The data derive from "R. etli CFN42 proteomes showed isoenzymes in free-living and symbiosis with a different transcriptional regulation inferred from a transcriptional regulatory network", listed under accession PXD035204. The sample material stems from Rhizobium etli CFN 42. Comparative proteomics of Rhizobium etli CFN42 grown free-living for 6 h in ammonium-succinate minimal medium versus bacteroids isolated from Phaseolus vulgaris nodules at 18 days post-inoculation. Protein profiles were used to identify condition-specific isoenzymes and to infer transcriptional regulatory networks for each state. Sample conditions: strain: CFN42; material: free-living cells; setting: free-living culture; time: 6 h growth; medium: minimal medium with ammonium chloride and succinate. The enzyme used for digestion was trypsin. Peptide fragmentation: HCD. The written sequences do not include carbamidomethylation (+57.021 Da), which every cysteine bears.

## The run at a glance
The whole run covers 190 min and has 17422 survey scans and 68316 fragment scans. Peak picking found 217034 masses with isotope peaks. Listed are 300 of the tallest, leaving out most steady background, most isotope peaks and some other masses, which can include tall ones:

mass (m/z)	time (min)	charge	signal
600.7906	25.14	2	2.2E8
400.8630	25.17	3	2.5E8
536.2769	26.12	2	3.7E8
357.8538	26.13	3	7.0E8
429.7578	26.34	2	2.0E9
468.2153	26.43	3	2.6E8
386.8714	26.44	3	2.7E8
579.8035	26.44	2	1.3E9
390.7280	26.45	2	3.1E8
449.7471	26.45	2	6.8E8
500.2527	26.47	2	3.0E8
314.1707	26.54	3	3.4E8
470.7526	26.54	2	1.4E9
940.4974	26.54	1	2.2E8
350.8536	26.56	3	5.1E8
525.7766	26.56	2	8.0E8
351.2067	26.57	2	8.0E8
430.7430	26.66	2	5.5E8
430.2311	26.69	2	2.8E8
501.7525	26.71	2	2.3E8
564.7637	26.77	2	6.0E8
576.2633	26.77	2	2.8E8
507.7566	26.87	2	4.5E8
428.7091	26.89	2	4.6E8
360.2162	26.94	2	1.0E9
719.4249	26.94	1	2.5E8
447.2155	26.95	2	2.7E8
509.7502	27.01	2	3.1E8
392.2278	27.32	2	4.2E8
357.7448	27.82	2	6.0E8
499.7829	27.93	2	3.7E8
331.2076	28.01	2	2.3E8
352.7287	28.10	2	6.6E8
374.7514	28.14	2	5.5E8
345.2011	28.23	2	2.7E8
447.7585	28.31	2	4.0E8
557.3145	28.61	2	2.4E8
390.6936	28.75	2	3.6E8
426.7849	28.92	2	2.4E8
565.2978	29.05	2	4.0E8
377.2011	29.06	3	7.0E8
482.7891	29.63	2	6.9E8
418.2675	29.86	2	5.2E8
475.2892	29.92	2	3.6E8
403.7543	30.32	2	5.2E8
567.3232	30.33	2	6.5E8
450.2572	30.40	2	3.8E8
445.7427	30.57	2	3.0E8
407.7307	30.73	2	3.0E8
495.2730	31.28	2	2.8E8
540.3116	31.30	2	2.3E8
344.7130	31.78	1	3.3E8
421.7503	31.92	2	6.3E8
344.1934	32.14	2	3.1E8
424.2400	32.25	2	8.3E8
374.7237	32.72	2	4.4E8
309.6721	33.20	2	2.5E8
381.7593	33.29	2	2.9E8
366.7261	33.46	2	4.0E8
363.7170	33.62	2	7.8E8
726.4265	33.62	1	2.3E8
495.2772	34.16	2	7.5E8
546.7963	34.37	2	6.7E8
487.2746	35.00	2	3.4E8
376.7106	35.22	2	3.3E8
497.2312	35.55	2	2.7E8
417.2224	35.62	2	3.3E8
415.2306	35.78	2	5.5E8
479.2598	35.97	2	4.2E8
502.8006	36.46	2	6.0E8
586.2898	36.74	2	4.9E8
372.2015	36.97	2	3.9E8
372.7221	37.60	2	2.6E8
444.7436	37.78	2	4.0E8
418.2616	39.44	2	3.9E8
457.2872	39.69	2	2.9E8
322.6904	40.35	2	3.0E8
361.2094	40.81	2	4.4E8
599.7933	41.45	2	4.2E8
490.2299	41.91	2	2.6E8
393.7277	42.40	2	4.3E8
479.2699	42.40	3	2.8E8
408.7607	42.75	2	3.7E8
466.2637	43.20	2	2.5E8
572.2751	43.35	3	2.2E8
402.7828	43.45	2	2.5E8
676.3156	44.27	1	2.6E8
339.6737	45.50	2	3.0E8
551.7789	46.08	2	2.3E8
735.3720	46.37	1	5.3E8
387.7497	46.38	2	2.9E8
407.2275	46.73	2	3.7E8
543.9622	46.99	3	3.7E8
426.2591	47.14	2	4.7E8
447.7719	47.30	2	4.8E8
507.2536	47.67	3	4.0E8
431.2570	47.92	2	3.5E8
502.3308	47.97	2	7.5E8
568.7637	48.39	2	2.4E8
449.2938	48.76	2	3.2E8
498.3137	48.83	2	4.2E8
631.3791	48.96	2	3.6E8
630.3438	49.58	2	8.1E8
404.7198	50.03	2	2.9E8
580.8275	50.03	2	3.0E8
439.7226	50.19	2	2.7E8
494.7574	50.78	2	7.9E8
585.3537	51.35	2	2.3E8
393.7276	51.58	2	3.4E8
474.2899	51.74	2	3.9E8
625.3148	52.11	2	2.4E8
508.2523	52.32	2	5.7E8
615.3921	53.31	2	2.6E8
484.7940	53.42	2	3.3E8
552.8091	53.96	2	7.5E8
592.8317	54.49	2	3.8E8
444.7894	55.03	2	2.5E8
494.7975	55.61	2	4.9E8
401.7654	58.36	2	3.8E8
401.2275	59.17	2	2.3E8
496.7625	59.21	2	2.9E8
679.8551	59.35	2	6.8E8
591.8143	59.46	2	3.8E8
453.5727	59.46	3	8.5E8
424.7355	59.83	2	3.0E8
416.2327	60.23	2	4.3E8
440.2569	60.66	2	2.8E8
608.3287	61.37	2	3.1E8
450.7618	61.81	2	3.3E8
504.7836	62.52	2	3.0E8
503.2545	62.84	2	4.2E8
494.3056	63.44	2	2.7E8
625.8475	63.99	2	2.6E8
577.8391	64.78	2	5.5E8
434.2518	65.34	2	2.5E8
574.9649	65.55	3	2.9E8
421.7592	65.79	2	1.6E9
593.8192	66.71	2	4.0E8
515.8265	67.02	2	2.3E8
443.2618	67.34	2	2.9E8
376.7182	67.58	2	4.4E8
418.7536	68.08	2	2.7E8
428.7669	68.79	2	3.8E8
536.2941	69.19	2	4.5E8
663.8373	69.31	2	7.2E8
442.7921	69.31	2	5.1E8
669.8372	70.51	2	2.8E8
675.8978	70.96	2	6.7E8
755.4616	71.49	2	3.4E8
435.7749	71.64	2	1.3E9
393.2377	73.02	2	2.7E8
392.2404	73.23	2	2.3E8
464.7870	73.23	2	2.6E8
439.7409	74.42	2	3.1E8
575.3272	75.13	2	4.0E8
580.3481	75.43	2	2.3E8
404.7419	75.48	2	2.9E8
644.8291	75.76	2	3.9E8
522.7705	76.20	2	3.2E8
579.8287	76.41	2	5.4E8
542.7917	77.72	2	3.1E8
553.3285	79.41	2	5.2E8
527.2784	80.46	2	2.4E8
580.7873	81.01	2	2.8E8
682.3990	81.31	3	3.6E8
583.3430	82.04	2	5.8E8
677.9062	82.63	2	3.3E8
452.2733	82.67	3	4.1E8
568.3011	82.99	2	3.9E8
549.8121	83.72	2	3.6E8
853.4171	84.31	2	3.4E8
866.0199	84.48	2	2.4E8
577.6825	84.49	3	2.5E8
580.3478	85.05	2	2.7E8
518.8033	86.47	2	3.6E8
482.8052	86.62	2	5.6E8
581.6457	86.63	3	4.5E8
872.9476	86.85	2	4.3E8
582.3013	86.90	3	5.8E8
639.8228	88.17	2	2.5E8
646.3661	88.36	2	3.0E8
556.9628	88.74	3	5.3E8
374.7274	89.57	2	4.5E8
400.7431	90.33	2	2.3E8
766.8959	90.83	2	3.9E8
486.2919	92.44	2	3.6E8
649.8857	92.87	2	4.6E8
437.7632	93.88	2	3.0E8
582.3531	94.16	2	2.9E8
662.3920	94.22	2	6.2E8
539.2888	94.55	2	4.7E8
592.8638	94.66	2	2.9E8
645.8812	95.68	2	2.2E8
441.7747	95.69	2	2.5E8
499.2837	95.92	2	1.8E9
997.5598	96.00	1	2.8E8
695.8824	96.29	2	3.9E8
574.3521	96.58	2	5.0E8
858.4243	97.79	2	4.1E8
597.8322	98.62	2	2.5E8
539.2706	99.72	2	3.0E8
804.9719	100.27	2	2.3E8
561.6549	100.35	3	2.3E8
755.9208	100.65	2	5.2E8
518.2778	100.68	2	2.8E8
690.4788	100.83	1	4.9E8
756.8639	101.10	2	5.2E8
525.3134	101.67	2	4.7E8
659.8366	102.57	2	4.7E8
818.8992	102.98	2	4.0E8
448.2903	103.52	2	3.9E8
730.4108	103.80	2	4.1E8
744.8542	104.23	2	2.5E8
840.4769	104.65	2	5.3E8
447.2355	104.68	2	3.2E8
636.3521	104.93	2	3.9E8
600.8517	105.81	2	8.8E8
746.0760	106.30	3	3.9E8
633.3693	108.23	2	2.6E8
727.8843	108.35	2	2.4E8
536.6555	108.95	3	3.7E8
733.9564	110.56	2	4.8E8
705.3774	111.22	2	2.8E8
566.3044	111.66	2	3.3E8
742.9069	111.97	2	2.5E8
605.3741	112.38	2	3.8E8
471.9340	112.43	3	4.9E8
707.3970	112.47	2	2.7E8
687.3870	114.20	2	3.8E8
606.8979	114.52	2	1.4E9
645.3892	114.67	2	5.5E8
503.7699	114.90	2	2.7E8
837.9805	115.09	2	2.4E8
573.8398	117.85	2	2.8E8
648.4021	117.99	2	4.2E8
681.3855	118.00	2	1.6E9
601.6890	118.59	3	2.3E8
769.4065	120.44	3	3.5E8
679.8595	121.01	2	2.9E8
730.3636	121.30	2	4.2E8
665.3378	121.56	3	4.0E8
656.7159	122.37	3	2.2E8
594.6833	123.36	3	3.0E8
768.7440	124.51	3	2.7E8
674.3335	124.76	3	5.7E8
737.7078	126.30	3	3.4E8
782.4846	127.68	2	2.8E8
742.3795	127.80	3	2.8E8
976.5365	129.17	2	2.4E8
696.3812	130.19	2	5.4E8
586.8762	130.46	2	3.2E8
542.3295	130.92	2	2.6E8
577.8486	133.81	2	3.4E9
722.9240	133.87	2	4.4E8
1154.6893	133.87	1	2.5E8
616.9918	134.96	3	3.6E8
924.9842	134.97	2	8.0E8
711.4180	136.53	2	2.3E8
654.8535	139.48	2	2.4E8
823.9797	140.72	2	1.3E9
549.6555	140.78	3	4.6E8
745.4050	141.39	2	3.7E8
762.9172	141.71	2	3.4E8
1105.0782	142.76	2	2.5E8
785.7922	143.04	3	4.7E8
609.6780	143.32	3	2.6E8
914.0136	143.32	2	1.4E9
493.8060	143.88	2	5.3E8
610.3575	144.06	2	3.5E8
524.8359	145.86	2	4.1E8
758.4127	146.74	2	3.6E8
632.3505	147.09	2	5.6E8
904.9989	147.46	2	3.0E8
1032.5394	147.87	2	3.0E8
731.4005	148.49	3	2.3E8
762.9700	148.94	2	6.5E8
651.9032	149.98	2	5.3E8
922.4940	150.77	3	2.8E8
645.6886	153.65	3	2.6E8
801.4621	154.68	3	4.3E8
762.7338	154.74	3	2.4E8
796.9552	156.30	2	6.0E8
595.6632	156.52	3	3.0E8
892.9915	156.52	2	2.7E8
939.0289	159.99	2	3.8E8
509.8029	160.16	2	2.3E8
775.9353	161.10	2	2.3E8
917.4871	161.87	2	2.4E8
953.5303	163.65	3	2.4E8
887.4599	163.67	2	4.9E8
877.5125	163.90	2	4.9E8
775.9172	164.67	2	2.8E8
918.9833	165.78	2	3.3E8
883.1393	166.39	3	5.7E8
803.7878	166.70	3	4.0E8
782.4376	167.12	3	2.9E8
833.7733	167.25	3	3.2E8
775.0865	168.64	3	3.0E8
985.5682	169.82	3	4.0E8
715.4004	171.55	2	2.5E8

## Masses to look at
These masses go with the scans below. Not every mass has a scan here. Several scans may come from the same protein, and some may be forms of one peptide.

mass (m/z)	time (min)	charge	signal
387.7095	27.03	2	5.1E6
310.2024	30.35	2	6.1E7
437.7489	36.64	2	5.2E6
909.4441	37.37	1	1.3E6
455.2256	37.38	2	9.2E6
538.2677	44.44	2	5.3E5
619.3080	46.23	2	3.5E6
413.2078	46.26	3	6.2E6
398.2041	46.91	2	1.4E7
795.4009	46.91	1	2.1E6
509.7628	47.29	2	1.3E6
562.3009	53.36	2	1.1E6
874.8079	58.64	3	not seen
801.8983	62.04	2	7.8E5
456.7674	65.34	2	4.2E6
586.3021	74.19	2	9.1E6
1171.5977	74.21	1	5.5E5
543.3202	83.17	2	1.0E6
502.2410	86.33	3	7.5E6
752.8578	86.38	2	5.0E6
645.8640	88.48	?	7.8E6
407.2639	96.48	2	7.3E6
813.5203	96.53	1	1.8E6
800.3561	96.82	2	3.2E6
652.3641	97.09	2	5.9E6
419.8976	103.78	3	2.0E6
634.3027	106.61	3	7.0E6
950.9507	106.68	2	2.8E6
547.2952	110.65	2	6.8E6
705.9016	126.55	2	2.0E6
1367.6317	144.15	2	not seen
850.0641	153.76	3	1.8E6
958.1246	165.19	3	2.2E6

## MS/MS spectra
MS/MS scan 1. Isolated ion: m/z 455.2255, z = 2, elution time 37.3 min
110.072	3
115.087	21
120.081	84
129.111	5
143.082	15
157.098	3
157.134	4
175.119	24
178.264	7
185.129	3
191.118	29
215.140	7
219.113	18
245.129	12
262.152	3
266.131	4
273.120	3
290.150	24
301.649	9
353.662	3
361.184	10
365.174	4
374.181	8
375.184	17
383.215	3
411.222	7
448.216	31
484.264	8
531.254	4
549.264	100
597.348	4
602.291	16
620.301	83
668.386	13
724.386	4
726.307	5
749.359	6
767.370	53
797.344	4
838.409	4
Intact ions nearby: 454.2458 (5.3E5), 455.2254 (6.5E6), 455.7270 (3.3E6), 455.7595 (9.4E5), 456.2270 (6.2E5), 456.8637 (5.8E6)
Plausible peptides:
* AAFSVGSDR (99%)
Peak labels: y1 = 175.119, y7 = 767.370, y8 = 838.409, b2 = 143.082, b3 = 290.150, b7 = 620.301, y2-NH3 = 273.120, y6-H2O²⁺ = 301.649, y7-H2O = 749.359, y7-H2O²⁺ = 375.184, b7-H2O = 602.291, a2 = 115.087, int(VG) = 157.098, int(AF-CO) = 191.118, int(AF) = 219.113, imm(F) = 120.081

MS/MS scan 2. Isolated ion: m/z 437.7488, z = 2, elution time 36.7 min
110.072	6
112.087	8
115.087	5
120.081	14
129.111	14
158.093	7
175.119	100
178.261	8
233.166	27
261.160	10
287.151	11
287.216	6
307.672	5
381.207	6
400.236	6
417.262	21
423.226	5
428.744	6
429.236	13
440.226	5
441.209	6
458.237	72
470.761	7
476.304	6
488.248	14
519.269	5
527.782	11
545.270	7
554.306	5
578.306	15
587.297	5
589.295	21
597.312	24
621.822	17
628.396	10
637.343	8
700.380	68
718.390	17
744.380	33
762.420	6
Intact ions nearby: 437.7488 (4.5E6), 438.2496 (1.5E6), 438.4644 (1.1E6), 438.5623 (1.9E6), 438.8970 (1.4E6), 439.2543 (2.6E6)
Plausible peptides:
* LFRPADR (95%)
Peak labels: y1 = 175.119, y4 = 458.237, y5²⁺ = 307.672, y6²⁺ = 381.207, b2 = 261.160, b3 = 417.262, b6 = 700.380, y1-NH3 = 158.093, y4-H2O = 440.226, y4-NH3 = 441.209, y5-NH3 = 597.312, y6-NH3 = 744.380, b3-NH3 = 400.236, a2 = 233.166, precursor-H2O²⁺ = 428.744, precursor-NH3²⁺ = 429.236, imm(R-NH3) = 112.087, imm(F) = 120.081

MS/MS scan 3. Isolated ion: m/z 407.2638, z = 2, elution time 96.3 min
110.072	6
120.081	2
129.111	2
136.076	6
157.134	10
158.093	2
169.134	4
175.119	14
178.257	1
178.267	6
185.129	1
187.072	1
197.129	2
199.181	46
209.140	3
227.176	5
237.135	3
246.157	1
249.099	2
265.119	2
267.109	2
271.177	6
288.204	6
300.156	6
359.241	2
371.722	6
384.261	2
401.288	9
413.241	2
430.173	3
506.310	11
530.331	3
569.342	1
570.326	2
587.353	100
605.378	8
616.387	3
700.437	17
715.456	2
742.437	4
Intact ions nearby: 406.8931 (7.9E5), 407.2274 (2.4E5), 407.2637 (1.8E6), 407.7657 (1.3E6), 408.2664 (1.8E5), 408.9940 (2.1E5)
Plausible peptides:
* LIGEILR (98%)
Peak labels: y1 = 175.119, y2 = 288.204, y3 = 401.288, y4 = 530.331, y5 = 587.353, y6 = 700.437, b2 = 227.176, b4 = 413.241, y1-NH3 = 158.093, y2-NH3 = 271.177, y3-NH3 = 384.261, y5-H2O = 569.342, y5-NH3 = 570.326, a2 = 199.181, int(GE) = 187.072, int(IGE) = 300.156
Further peaks fit a co-eluting peptide: ALYEHVFLAR, charge 3, m/z 406.89; its peaks: b2 = 185.129, y2 = 246.157, y3 = 359.241, y4 = 506.310, y5 = 605.378, y6 = 742.437

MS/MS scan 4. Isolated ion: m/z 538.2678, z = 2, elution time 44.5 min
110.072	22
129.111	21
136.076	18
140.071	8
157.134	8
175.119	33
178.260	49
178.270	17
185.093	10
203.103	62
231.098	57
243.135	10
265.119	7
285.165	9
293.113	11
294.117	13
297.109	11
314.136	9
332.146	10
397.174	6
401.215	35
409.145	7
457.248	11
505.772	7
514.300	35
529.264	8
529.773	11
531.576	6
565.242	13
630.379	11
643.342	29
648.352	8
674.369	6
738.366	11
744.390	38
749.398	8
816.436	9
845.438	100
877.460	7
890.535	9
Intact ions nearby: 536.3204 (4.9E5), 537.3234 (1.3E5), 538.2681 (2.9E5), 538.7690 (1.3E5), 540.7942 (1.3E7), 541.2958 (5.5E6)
Plausible peptides:
* TETTELPER (99%)
Peak labels: y1 = 175.119, y3 = 401.215, y4 = 514.300, y5 = 643.342, y6 = 744.390, y7 = 845.438, b2 = 231.098, b3 = 332.146, b3-H2O = 314.136, a2 = 203.103, precursor-H2O²⁺ = 529.264, int(EL) = 243.135

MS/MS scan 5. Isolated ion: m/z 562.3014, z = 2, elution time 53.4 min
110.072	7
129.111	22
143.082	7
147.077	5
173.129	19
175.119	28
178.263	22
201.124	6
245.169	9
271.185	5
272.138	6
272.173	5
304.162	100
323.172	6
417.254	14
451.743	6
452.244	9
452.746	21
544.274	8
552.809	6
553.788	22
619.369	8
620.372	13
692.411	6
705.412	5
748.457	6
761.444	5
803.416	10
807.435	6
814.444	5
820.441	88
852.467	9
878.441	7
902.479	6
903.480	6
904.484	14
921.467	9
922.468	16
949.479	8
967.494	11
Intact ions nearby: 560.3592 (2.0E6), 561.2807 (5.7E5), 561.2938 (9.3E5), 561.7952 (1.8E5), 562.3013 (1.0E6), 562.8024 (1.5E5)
Plausible peptides: unassigned

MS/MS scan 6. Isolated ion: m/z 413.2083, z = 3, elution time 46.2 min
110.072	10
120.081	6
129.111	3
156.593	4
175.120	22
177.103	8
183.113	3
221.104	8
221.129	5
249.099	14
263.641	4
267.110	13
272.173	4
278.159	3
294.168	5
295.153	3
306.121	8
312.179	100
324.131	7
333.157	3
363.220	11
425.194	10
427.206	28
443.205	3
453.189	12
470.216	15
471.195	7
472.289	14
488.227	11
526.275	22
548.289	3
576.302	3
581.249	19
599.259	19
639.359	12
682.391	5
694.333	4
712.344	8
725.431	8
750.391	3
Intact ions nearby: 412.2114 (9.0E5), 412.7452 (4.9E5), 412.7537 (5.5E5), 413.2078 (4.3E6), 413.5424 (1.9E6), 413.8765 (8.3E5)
Plausible peptides:
* EHGFQLVDHR (99%)
Peak labels: y1 = 175.120, y2 = 312.179, y2²⁺ = 156.593, y3 = 427.206, y4 = 526.275, y4²⁺ = 263.641, y5 = 639.359, b2 = 267.110, b3 = 324.131, b4 = 471.195, b5 = 599.259, b6 = 712.344, y2-H2O = 294.168, y2-NH3 = 295.153, y6-NH3 = 750.391, b2-H2O = 249.099, b3-H2O = 306.121, b4-H2O = 453.189, b5-H2O = 581.249, b6-H2O = 694.333, a4 = 443.205, int(GFQ) = 333.157, int(HGFQ) = 470.216, imm(H) = 110.072, imm(F) = 120.081

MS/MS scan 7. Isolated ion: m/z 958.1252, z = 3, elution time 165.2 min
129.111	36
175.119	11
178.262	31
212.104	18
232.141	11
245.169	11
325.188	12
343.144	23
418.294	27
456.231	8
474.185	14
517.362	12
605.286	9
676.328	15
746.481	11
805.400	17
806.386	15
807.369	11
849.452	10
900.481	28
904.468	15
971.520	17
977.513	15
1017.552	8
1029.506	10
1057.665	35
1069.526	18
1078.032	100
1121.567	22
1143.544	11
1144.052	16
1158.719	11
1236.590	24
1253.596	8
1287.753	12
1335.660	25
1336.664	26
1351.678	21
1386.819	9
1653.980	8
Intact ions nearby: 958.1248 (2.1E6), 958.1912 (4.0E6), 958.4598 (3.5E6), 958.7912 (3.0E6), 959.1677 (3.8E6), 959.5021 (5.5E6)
Plausible peptides:
* LPNMMMPPLMNNHGNYIVSLGNVCR (90%)
Peak labels: y1 = 175.119, y5 = 605.286, y7 = 805.400, y8 = 904.468, y9 = 1017.552, y12 = 1351.678, y18²⁺ = 1029.506, y19²⁺ = 1078.032, y20²⁺ = 1143.544, b3 = 325.188, b4 = 456.231, y19-NH3²⁺ = 1069.526, int(PNM) = 343.144, int(PNMM) = 474.185, y20²⁺ iso1 = 1144.052

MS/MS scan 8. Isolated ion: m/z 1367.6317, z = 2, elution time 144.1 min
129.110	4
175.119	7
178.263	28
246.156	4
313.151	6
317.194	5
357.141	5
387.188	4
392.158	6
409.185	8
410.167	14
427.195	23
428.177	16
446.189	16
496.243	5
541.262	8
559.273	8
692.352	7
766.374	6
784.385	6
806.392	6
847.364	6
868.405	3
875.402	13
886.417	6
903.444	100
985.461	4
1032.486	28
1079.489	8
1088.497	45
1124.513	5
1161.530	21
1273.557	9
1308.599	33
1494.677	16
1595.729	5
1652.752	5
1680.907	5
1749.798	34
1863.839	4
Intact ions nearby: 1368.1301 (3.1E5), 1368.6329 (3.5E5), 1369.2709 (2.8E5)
Plausible peptides:
* ISGETAPGASNPGTWFEEPGGGGFNAAR (99%)
Peak labels: y1 = 175.119, y2 = 246.156, y3 = 317.194, y7 = 692.352, y9 = 806.392, y10 = 903.444, y11 = 1032.486, y12 = 1161.530, y13 = 1308.599, y14 = 1494.677, y15 = 1595.729, y16 = 1652.752, y17 = 1749.798, y17²⁺ = 875.402, y18 = 1863.839, y22²⁺ = 1088.497, b4 = 387.188, b6 = 559.273, b9 = 784.385, b11 = 985.461, y10-NH3 = 886.417, y22-H2O²⁺ = 1079.489, b6-H2O = 541.262, b9-H2O = 766.374, int(PGAS) = 313.151, int(PGASN) = 427.195

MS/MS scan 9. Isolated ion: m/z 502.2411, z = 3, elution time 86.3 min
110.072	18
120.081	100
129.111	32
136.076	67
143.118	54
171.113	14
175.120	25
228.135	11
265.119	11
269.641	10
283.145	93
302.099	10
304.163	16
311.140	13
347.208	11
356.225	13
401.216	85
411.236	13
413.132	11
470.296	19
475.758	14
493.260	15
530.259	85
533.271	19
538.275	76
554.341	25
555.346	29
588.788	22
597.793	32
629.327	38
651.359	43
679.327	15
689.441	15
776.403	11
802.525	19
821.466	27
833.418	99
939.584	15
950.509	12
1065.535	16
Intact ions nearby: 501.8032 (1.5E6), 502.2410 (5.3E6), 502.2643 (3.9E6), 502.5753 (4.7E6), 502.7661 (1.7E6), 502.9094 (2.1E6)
Plausible peptides:
* FYEDEGLIHPER (99%)
Peak labels: y1 = 175.120, y2 = 304.163, y3 = 401.216, y4 = 538.275, y4²⁺ = 269.641, y5 = 651.359, y7 = 821.466, y7²⁺ = 411.236, y8 = 950.509, y8²⁺ = 475.758, y9 = 1065.535, y9²⁺ = 533.271, y10²⁺ = 597.793, y11²⁺ = 679.327, b2 = 311.140, y10-H2O²⁺ = 588.788, a2 = 283.145, int(GL-CO) = 143.118, int(GL) = 171.113, int(DEG) = 302.099, imm(H) = 110.072, imm(F) = 120.081, imm(Y) = 136.076

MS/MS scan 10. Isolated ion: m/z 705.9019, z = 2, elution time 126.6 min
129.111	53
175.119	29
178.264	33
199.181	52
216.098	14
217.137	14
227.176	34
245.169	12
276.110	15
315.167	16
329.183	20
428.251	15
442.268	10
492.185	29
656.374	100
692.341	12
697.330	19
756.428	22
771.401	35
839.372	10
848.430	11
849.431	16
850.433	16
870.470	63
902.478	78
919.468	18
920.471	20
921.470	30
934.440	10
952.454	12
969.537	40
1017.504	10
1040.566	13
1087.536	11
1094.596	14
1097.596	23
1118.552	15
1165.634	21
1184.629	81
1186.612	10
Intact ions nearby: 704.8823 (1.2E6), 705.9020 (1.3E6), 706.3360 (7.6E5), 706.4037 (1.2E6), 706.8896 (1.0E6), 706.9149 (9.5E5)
Plausible peptides:
* ILSGAVVDPIGVDR (99%)
Peak labels: y1 = 175.119, y6 = 656.374, y7 = 771.401, y8 = 870.470, y9 = 969.537, y10 = 1040.566, y11 = 1097.596, y12 = 1184.629, b2 = 227.176, b5 = 442.268, a2 = 199.181, int(SGA) = 216.098, int(SGAV) = 315.167, int(LSGA) = 329.183

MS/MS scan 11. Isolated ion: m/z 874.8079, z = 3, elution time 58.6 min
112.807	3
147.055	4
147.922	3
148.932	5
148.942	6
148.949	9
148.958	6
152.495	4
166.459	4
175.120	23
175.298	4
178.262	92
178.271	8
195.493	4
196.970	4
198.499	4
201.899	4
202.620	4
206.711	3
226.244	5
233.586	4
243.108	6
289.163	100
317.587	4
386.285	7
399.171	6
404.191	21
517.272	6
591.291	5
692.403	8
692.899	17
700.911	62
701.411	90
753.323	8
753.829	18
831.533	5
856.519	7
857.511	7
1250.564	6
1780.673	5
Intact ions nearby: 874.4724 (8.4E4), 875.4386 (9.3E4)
Plausible peptides: none found

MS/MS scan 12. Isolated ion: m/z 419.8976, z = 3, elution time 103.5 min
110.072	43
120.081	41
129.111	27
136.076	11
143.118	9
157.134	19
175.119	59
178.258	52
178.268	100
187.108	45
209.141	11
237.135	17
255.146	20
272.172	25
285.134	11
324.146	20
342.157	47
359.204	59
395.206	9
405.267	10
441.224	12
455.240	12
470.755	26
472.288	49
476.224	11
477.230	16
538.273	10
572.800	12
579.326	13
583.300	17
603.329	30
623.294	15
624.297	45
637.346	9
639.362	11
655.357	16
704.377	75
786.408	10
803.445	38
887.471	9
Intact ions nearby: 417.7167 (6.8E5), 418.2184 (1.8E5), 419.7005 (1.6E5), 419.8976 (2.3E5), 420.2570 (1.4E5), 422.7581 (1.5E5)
Plausible peptides:
* LGFHVTMISPR (99%)
Peak labels: y1 = 175.119, y2 = 272.172, y3 = 359.204, y4 = 472.288, y5 = 603.329, y6 = 704.377, y7 = 803.445, y8²⁺ = 470.755, y10²⁺ = 572.800, b4 = 455.240, b6 = 655.357, y2-NH3 = 255.146, b6-H2O = 637.346, a2 = 143.118, int(HV-CO) = 209.141, int(HV) = 237.135, int(FH) = 285.134, int(GFH) = 342.157, int(GFHV) = 441.224, imm(H) = 110.072, imm(F) = 120.081

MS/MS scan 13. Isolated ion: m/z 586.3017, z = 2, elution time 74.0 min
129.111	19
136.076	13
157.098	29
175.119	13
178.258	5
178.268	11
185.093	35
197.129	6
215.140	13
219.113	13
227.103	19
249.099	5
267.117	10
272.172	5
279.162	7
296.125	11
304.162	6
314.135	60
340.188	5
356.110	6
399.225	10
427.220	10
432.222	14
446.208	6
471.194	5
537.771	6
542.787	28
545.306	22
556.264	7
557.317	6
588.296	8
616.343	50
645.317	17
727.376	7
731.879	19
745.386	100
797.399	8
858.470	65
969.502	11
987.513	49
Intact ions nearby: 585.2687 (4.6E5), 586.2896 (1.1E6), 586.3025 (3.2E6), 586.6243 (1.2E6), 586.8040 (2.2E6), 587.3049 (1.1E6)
Plausible peptides:
* SPEIEALQER (99%)
Peak labels: y1 = 175.119, y2 = 304.162, y3 = 432.222, y4 = 545.306, y5 = 616.343, y6 = 745.386, y7 = 858.470, y8 = 987.513, y9²⁺ = 542.787, b2 = 185.093, b3 = 314.135, b4 = 427.220, b5 = 556.264, y6-H2O = 727.376, y8-H2O = 969.502, b3-H2O = 296.125, a2 = 157.098, a4 = 399.225, int(PE) = 227.103, int(PEI) = 340.188

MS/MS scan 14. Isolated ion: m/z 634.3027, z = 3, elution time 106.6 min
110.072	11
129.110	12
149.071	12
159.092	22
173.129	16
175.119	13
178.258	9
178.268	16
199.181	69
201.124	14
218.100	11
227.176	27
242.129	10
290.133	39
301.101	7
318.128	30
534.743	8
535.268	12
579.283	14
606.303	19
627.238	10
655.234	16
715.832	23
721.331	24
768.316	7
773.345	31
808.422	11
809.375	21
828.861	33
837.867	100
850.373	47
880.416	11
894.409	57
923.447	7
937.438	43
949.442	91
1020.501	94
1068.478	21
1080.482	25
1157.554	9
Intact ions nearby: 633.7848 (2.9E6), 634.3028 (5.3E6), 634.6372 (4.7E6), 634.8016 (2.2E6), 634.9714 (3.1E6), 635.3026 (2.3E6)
Plausible peptides:
* ILEDSADHPDVEELYR (99%)
Peak labels: y1 = 175.119, y6 = 808.422, y7 = 923.447, y8 = 1020.501, y9 = 1157.554, y9²⁺ = 579.283, y12²⁺ = 715.832, y13²⁺ = 773.345, y14²⁺ = 837.867, y15²⁺ = 894.409, b2 = 227.176, y14-H2O²⁺ = 828.861, a2 = 199.181, imm(H) = 110.072
Further peaks fit a co-eluting peptide: WMVEDASCLR, charge 2, m/z 633.78; its peaks: b2 = 318.128, y4 = 535.268, y5 = 606.303, y6 = 721.331, y7 = 850.373, y8 = 949.442, y9 = 1080.482

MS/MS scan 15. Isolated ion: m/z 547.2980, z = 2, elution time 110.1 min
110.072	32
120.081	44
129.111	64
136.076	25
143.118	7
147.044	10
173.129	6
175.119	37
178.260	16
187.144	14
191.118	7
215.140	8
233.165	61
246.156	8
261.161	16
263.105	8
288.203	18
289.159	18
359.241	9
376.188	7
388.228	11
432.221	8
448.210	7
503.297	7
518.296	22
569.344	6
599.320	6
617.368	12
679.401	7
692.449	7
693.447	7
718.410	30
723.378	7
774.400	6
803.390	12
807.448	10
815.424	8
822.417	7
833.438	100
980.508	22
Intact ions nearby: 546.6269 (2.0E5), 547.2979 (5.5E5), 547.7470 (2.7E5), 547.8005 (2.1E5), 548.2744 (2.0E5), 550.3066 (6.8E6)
Plausible peptides:
* LFDTVTEIR (99%)
Peak labels: y1 = 175.119, y2 = 288.203, y4 = 518.296, y5 = 617.368, y6 = 718.410, y7 = 833.438, y8 = 980.508, b2 = 261.161, b3 = 376.188, y7-H2O = 815.424, a2 = 233.165, int(FD) = 263.105, imm(F) = 120.081

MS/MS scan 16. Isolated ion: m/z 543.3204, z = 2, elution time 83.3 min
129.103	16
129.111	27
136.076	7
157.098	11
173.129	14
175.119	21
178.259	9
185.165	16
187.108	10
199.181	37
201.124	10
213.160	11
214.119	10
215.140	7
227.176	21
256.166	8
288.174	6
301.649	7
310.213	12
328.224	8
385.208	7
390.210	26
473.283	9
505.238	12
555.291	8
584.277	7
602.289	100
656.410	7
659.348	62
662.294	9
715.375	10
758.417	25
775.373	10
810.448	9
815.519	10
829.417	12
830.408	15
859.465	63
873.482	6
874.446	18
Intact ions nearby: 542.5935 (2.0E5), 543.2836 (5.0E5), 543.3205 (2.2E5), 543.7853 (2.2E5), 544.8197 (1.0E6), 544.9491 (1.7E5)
Plausible peptides:
* LLTVGEVAQR (95%)
Peak labels: y1 = 175.119, y4 = 473.283, y6 = 659.348, y7 = 758.417, y8 = 859.465, b2 = 227.176, b3 = 328.224, b3-H2O = 310.213, a2 = 199.181, int(VGEV) = 385.208

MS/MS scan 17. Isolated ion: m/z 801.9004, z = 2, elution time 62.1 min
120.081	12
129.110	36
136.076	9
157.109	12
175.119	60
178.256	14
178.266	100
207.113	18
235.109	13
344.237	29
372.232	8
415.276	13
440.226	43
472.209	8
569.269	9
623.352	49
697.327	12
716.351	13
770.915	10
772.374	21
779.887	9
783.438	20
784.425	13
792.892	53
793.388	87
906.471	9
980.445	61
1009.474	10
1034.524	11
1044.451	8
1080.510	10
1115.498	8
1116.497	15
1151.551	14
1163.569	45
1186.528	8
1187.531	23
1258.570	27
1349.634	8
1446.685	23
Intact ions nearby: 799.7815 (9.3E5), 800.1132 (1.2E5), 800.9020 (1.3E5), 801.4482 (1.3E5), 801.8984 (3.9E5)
Plausible peptides:
* RPADEQPADVTTFR (99%)
Peak labels: y1 = 175.119, y5 = 623.352, y8 = 906.471, y9 = 1034.524, y10 = 1163.569, y12 = 1349.634, y13 = 1446.685, b4 = 440.226, b5 = 569.269, b6 = 697.327, b9 = 980.445, y1-H2O = 157.109, precursor-H2O²⁺ = 792.892, precursor-NH3²⁺ = 793.388, imm(F) = 120.081

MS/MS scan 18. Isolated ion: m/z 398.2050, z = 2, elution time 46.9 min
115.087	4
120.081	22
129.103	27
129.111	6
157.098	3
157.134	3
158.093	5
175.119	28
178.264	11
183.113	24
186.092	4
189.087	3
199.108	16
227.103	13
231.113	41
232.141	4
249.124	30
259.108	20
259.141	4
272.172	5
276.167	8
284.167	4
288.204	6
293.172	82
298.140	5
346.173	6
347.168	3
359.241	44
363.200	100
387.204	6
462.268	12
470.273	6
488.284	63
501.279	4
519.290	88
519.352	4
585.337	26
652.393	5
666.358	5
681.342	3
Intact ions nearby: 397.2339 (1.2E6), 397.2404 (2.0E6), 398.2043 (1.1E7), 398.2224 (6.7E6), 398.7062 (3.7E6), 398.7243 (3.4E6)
Plausible peptides:
* EFGVSTR (99%)
Peak labels: y1 = 175.119, y2 = 276.167, y3 = 363.200, y4 = 462.268, y5 = 519.290, y6 = 666.358, y1-NH3 = 158.093, y2-NH3 = 259.141, y3-NH3 = 346.173, y5-H2O = 501.279, b2-H2O = 259.108, a2 = 249.124, int(GV-CO) = 129.103, int(GV) = 157.098, int(ST) = 189.087, imm(F) = 120.081

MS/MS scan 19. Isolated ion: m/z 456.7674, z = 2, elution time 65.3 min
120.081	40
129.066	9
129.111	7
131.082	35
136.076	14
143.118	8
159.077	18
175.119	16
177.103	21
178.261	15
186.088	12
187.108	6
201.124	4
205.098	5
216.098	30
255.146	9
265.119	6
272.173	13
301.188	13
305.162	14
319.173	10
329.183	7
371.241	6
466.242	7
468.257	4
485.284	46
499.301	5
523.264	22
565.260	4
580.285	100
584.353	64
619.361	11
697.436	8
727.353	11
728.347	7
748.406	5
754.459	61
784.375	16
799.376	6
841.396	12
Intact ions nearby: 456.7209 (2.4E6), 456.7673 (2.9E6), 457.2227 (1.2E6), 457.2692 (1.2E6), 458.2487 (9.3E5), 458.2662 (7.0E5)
Plausible peptides:
* SAGLVNVPR (99%)
Peak labels: y1 = 175.119, y2 = 272.173, y3 = 371.241, y4 = 485.284, y5 = 584.353, y6 = 697.436, y7 = 754.459, b2 = 159.077, b3 = 216.098, b4 = 329.183, y2-NH3 = 255.146, y4-NH3 = 468.257, a2 = 131.082, a4 = 301.188, int(AG) = 129.066

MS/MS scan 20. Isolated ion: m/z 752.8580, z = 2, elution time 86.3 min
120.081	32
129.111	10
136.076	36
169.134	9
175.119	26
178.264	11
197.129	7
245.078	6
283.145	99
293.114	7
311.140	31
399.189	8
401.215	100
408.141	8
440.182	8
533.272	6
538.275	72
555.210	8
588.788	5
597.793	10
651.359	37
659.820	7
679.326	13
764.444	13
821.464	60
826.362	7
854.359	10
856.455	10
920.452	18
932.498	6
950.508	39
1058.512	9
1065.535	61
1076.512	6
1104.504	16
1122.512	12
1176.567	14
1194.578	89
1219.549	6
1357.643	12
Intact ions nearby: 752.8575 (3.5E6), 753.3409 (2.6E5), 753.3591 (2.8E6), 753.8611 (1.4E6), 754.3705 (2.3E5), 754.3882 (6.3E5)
Same neutral mass as scan 9, at another charge and at about the same time. Recurring here: scan 9's y4, y5, y7, y8, y9, y9²⁺, y10²⁺ and y11²⁺.
Plausible peptides:
* FYEDEGLIHPER (99%)
Peak labels: y1 = 175.119, y3 = 401.215, y4 = 538.275, y5 = 651.359, y6 = 764.444, y7 = 821.464, y8 = 950.508, y9 = 1065.535, y9²⁺ = 533.272, y10 = 1194.578, y10²⁺ = 597.793, y11 = 1357.643, y11²⁺ = 679.326, b2 = 311.140, b3 = 440.182, b4 = 555.210, b7 = 854.359, b9 = 1104.504, y8-H2O = 932.498, y10-H2O = 1176.567, y10-H2O²⁺ = 588.788, a2 = 283.145, a7 = 826.362, a9 = 1076.512, int(ED) = 245.078, int(YE) = 293.114, int(YED) = 408.141, imm(F) = 120.081, imm(Y) = 136.076

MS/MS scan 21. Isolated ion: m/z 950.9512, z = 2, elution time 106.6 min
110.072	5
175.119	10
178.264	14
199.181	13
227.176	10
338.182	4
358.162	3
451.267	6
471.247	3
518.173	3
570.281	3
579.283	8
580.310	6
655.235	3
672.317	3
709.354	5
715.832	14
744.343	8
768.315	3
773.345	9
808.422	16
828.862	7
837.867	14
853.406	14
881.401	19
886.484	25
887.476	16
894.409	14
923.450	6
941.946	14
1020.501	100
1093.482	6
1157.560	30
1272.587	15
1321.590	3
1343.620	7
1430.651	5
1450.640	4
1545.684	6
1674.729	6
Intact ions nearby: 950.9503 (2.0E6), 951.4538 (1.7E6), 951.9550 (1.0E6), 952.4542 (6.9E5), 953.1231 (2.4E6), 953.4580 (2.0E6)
Same neutral mass as scan 14, at another charge and at about the same time. Shared peaks include that scan's y7, y8, y9, y9²⁺, y12²⁺, y13²⁺, y14²⁺ and y15²⁺.
Plausible peptides:
* ILEDSADHPDVEELYR (99%)
Peak labels: y1 = 175.119, y2 = 338.182, y3 = 451.267, y4 = 580.310, y5 = 709.354, y6 = 808.422, y7 = 923.450, y8 = 1020.501, y9 = 1157.560, y9²⁺ = 579.283, y10 = 1272.587, y11 = 1343.620, y11²⁺ = 672.317, y12 = 1430.651, y12²⁺ = 715.832, y13 = 1545.684, y13²⁺ = 773.345, y14 = 1674.729, y14²⁺ = 837.867, y15²⁺ = 894.409, b2 = 227.176, b4 = 471.247, b7 = 744.343, b8 = 881.401, b10 = 1093.482, b12 = 1321.590, b13 = 1450.640, y9-H2O²⁺ = 570.281, y14-H2O²⁺ = 828.862, a2 = 199.181, a8 = 853.406, precursor-H2O²⁺ = 941.946, int(LED) = 358.162, imm(H) = 110.072

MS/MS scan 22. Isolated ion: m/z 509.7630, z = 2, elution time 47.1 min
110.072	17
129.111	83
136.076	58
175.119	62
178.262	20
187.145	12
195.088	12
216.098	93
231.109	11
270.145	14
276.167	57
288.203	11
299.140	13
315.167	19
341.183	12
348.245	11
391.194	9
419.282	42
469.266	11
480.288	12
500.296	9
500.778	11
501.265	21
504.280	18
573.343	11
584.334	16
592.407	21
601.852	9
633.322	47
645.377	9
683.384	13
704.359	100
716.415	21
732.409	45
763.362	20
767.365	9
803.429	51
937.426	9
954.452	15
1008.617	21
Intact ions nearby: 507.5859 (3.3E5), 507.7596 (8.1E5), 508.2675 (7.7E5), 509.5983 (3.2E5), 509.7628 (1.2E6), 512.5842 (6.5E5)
Plausible peptides:
* TNVAEIDTR (99%)
Peak labels: y1 = 175.119, y2 = 276.167, y3 = 391.194, y4 = 504.280, y5 = 633.322, y6 = 704.359, y7 = 803.429, b2 = 216.098, b3 = 315.167

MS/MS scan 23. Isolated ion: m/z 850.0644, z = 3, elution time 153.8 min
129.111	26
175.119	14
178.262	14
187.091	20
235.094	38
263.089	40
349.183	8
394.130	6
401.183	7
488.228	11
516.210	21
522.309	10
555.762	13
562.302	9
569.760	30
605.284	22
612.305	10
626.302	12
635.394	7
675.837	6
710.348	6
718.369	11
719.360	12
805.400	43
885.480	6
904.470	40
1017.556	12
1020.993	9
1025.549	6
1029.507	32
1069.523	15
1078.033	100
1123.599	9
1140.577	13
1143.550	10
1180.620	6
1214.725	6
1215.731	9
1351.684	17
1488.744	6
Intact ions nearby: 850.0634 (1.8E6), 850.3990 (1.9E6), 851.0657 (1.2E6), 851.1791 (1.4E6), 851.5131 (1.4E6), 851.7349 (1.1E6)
Against scan 7, the neutral mass is about 324.18 Da lighter. The peaks in common include scan 7's y5, y7, y8, y9, y12, y18²⁺, y19²⁺ and y20²⁺.
Plausible peptides:
* MMMPPLMNNHGNYIVSLGNVCR (99%)
Peak labels: y1 = 175.119, y5 = 605.284, y6 = 718.369, y7 = 805.400, y8 = 904.470, y9 = 1017.556, y10 = 1180.620, y12 = 1351.684, y13 = 1488.744, y18²⁺ = 1029.507, y19²⁺ = 1078.033, y20²⁺ = 1143.550, b2 = 263.089, b3 = 394.130, y18-NH3²⁺ = 1020.993, y19-NH3²⁺ = 1069.523, a2 = 235.094

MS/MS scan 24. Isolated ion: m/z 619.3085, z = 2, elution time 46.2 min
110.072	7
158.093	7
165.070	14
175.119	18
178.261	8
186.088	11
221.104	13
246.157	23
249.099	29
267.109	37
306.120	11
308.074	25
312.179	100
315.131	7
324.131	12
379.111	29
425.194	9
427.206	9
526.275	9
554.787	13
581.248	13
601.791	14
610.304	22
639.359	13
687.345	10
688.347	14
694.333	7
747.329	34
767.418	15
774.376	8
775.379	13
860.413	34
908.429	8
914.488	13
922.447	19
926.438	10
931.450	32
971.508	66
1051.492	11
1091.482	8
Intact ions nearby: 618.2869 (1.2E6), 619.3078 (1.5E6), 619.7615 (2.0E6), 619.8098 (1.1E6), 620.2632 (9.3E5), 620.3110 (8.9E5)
The same neutral mass as scan 6, at another charge and at about the same time. Shared peaks include that scan's b2, b3, y1, y2, y3, y4 and y5.
Plausible peptides:
* EHGFQLVDHR (99%)
Peak labels: y1 = 175.119, y2 = 312.179, y3 = 427.206, y4 = 526.275, y5 = 639.359, y6 = 767.418, y7 = 914.488, y8 = 971.508, y9²⁺ = 554.787, b2 = 267.109, b3 = 324.131, b8 = 926.438, y1-NH3 = 158.093, b2-H2O = 249.099, b3-H2O = 306.120, b5-H2O = 581.248, b6-H2O = 694.333, b8-H2O = 908.429, precursor-H2O²⁺ = 610.304, imm(H) = 110.072

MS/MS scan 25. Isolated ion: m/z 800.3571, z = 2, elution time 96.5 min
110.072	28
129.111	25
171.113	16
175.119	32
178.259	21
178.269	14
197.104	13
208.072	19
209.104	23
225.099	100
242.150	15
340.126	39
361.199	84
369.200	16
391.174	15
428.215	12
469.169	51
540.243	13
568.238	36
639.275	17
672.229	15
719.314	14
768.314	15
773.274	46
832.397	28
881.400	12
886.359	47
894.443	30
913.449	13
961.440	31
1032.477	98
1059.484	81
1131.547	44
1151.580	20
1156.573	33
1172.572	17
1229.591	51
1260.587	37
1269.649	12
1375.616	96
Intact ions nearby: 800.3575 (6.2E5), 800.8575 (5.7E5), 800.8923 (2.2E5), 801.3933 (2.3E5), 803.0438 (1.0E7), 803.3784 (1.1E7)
Plausible peptides:
* SHDEVAEIENDWR (99%)
Peak labels: y1 = 175.119, y2 = 361.199, y5 = 719.314, y6 = 832.397, y7 = 961.440, y8 = 1032.477, y9 = 1131.547, y10 = 1260.587, y11 = 1375.616, b2 = 225.099, b3 = 340.126, b4 = 469.169, b5 = 568.238, b6 = 639.275, b7 = 768.314, b8 = 881.400, a2 = 197.104, a5 = 540.243, int(VA) = 171.113, imm(H) = 110.072

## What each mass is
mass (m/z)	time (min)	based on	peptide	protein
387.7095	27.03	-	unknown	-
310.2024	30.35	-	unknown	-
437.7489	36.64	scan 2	LFRPADR	Probable transcriptional regulator protein, MerR family (Q2K838)
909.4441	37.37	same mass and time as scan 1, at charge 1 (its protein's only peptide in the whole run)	AAFSVGSDR	Uncharacterized protein (A0AAN1BMC7) (rests on one peptide)
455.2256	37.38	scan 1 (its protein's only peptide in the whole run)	AAFSVGSDR	Uncharacterized protein (A0AAN1BMC7) (rests on one peptide)
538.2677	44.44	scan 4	TETTELPER	etf
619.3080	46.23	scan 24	EHGFQLVDHR	fur
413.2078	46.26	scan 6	EHGFQLVDHR	fur
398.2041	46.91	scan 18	EFGVSTR	Probable transcriptional regulator protein, MerR family (Q2K838)
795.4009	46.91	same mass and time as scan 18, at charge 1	EFGVSTR	Probable transcriptional regulator protein, MerR family (Q2K838)
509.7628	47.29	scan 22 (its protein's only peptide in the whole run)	TNVAEIDTR	Sugar ABC transporter, ATP-binding protein (Q2K3J9) (rests on one peptide)
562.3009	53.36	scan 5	unknown	-
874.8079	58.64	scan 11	unknown	-
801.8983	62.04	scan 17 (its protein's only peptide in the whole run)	RPADEQPADVTTFR	Peptidoglycan-binding protein (Cell wall degradation activity) (Q2KAS8) (rests on one peptide)
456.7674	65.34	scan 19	SAGLVNVPR	etf
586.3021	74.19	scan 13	SPEIEALQER	fur
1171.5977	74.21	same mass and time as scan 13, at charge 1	SPEIEALQER	fur
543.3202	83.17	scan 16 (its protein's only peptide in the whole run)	LLTVGEVAQR	soxR (rests on one peptide)
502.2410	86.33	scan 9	FYEDEGLIHPER	Probable transcriptional regulator protein, MerR family (Q2K838)
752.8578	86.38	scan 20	FYEDEGLIHPER	Probable transcriptional regulator protein, MerR family (Q2K838)
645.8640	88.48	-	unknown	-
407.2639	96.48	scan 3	LIGEILR	Probable transcriptional regulator protein, MerR family (Q2K838)
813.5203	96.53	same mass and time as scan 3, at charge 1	LIGEILR	Probable transcriptional regulator protein, MerR family (Q2K838)
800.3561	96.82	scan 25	SHDEVAEIENDWR	etf
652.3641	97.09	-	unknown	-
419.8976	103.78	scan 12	LGFHVTMISPR	Probable carbohydrate kinase protein (Q2K7T2)
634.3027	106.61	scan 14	ILEDSADHPDVEELYR	fur
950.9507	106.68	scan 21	ILEDSADHPDVEELYR	fur
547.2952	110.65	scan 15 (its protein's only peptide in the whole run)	LFDTVTEIR	Hypothetical conserved protein (Q2K9V5) (rests on one peptide)
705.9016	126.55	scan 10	ILSGAVVDPIGVDR	etf
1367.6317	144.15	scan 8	ISGETAPGASNPGTWFEEPGGGGFNAAR	Probable carbohydrate kinase protein (Q2K7T2)
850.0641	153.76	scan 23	MMMPPLMNNHGNYIVSLGNVCR	etf
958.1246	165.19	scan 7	LPNMMMPPLMNNHGNYIVSLGNVCR	etf

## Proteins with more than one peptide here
- Scans 2, 3, 9, 18 and 20: 4 peptides of Probable transcriptional regulator protein, MerR family (RHE_CH02217, Q2K838). These scans cover residues 15-21, 25-36, 42-48 and 50-56 of its 130 residues.
- Scans 4, 7, 10, 19, 23 and 25: 6 peptides of Electron transfer flavoprotein-ubiquinone oxidoreductase (etf, Q2KAM3). These scans cover residues 2-10, 55-68, 101-125, 330-338 and 365-377 of its 554 residues.
- Scans 6, 13, 14, 21 and 24: 3 peptides of Ferric uptake regulation protein (fur, Q2KD86). These scans cover residues 29-44, 107-116 and 120-129 of its 142 residues.
- Scans 8 and 12: 2 peptides of Probable carbohydrate kinase protein (RHE_CH02324, Q2K7T2). These scans cover residues 24-51 and 56-66 of its 319 residues.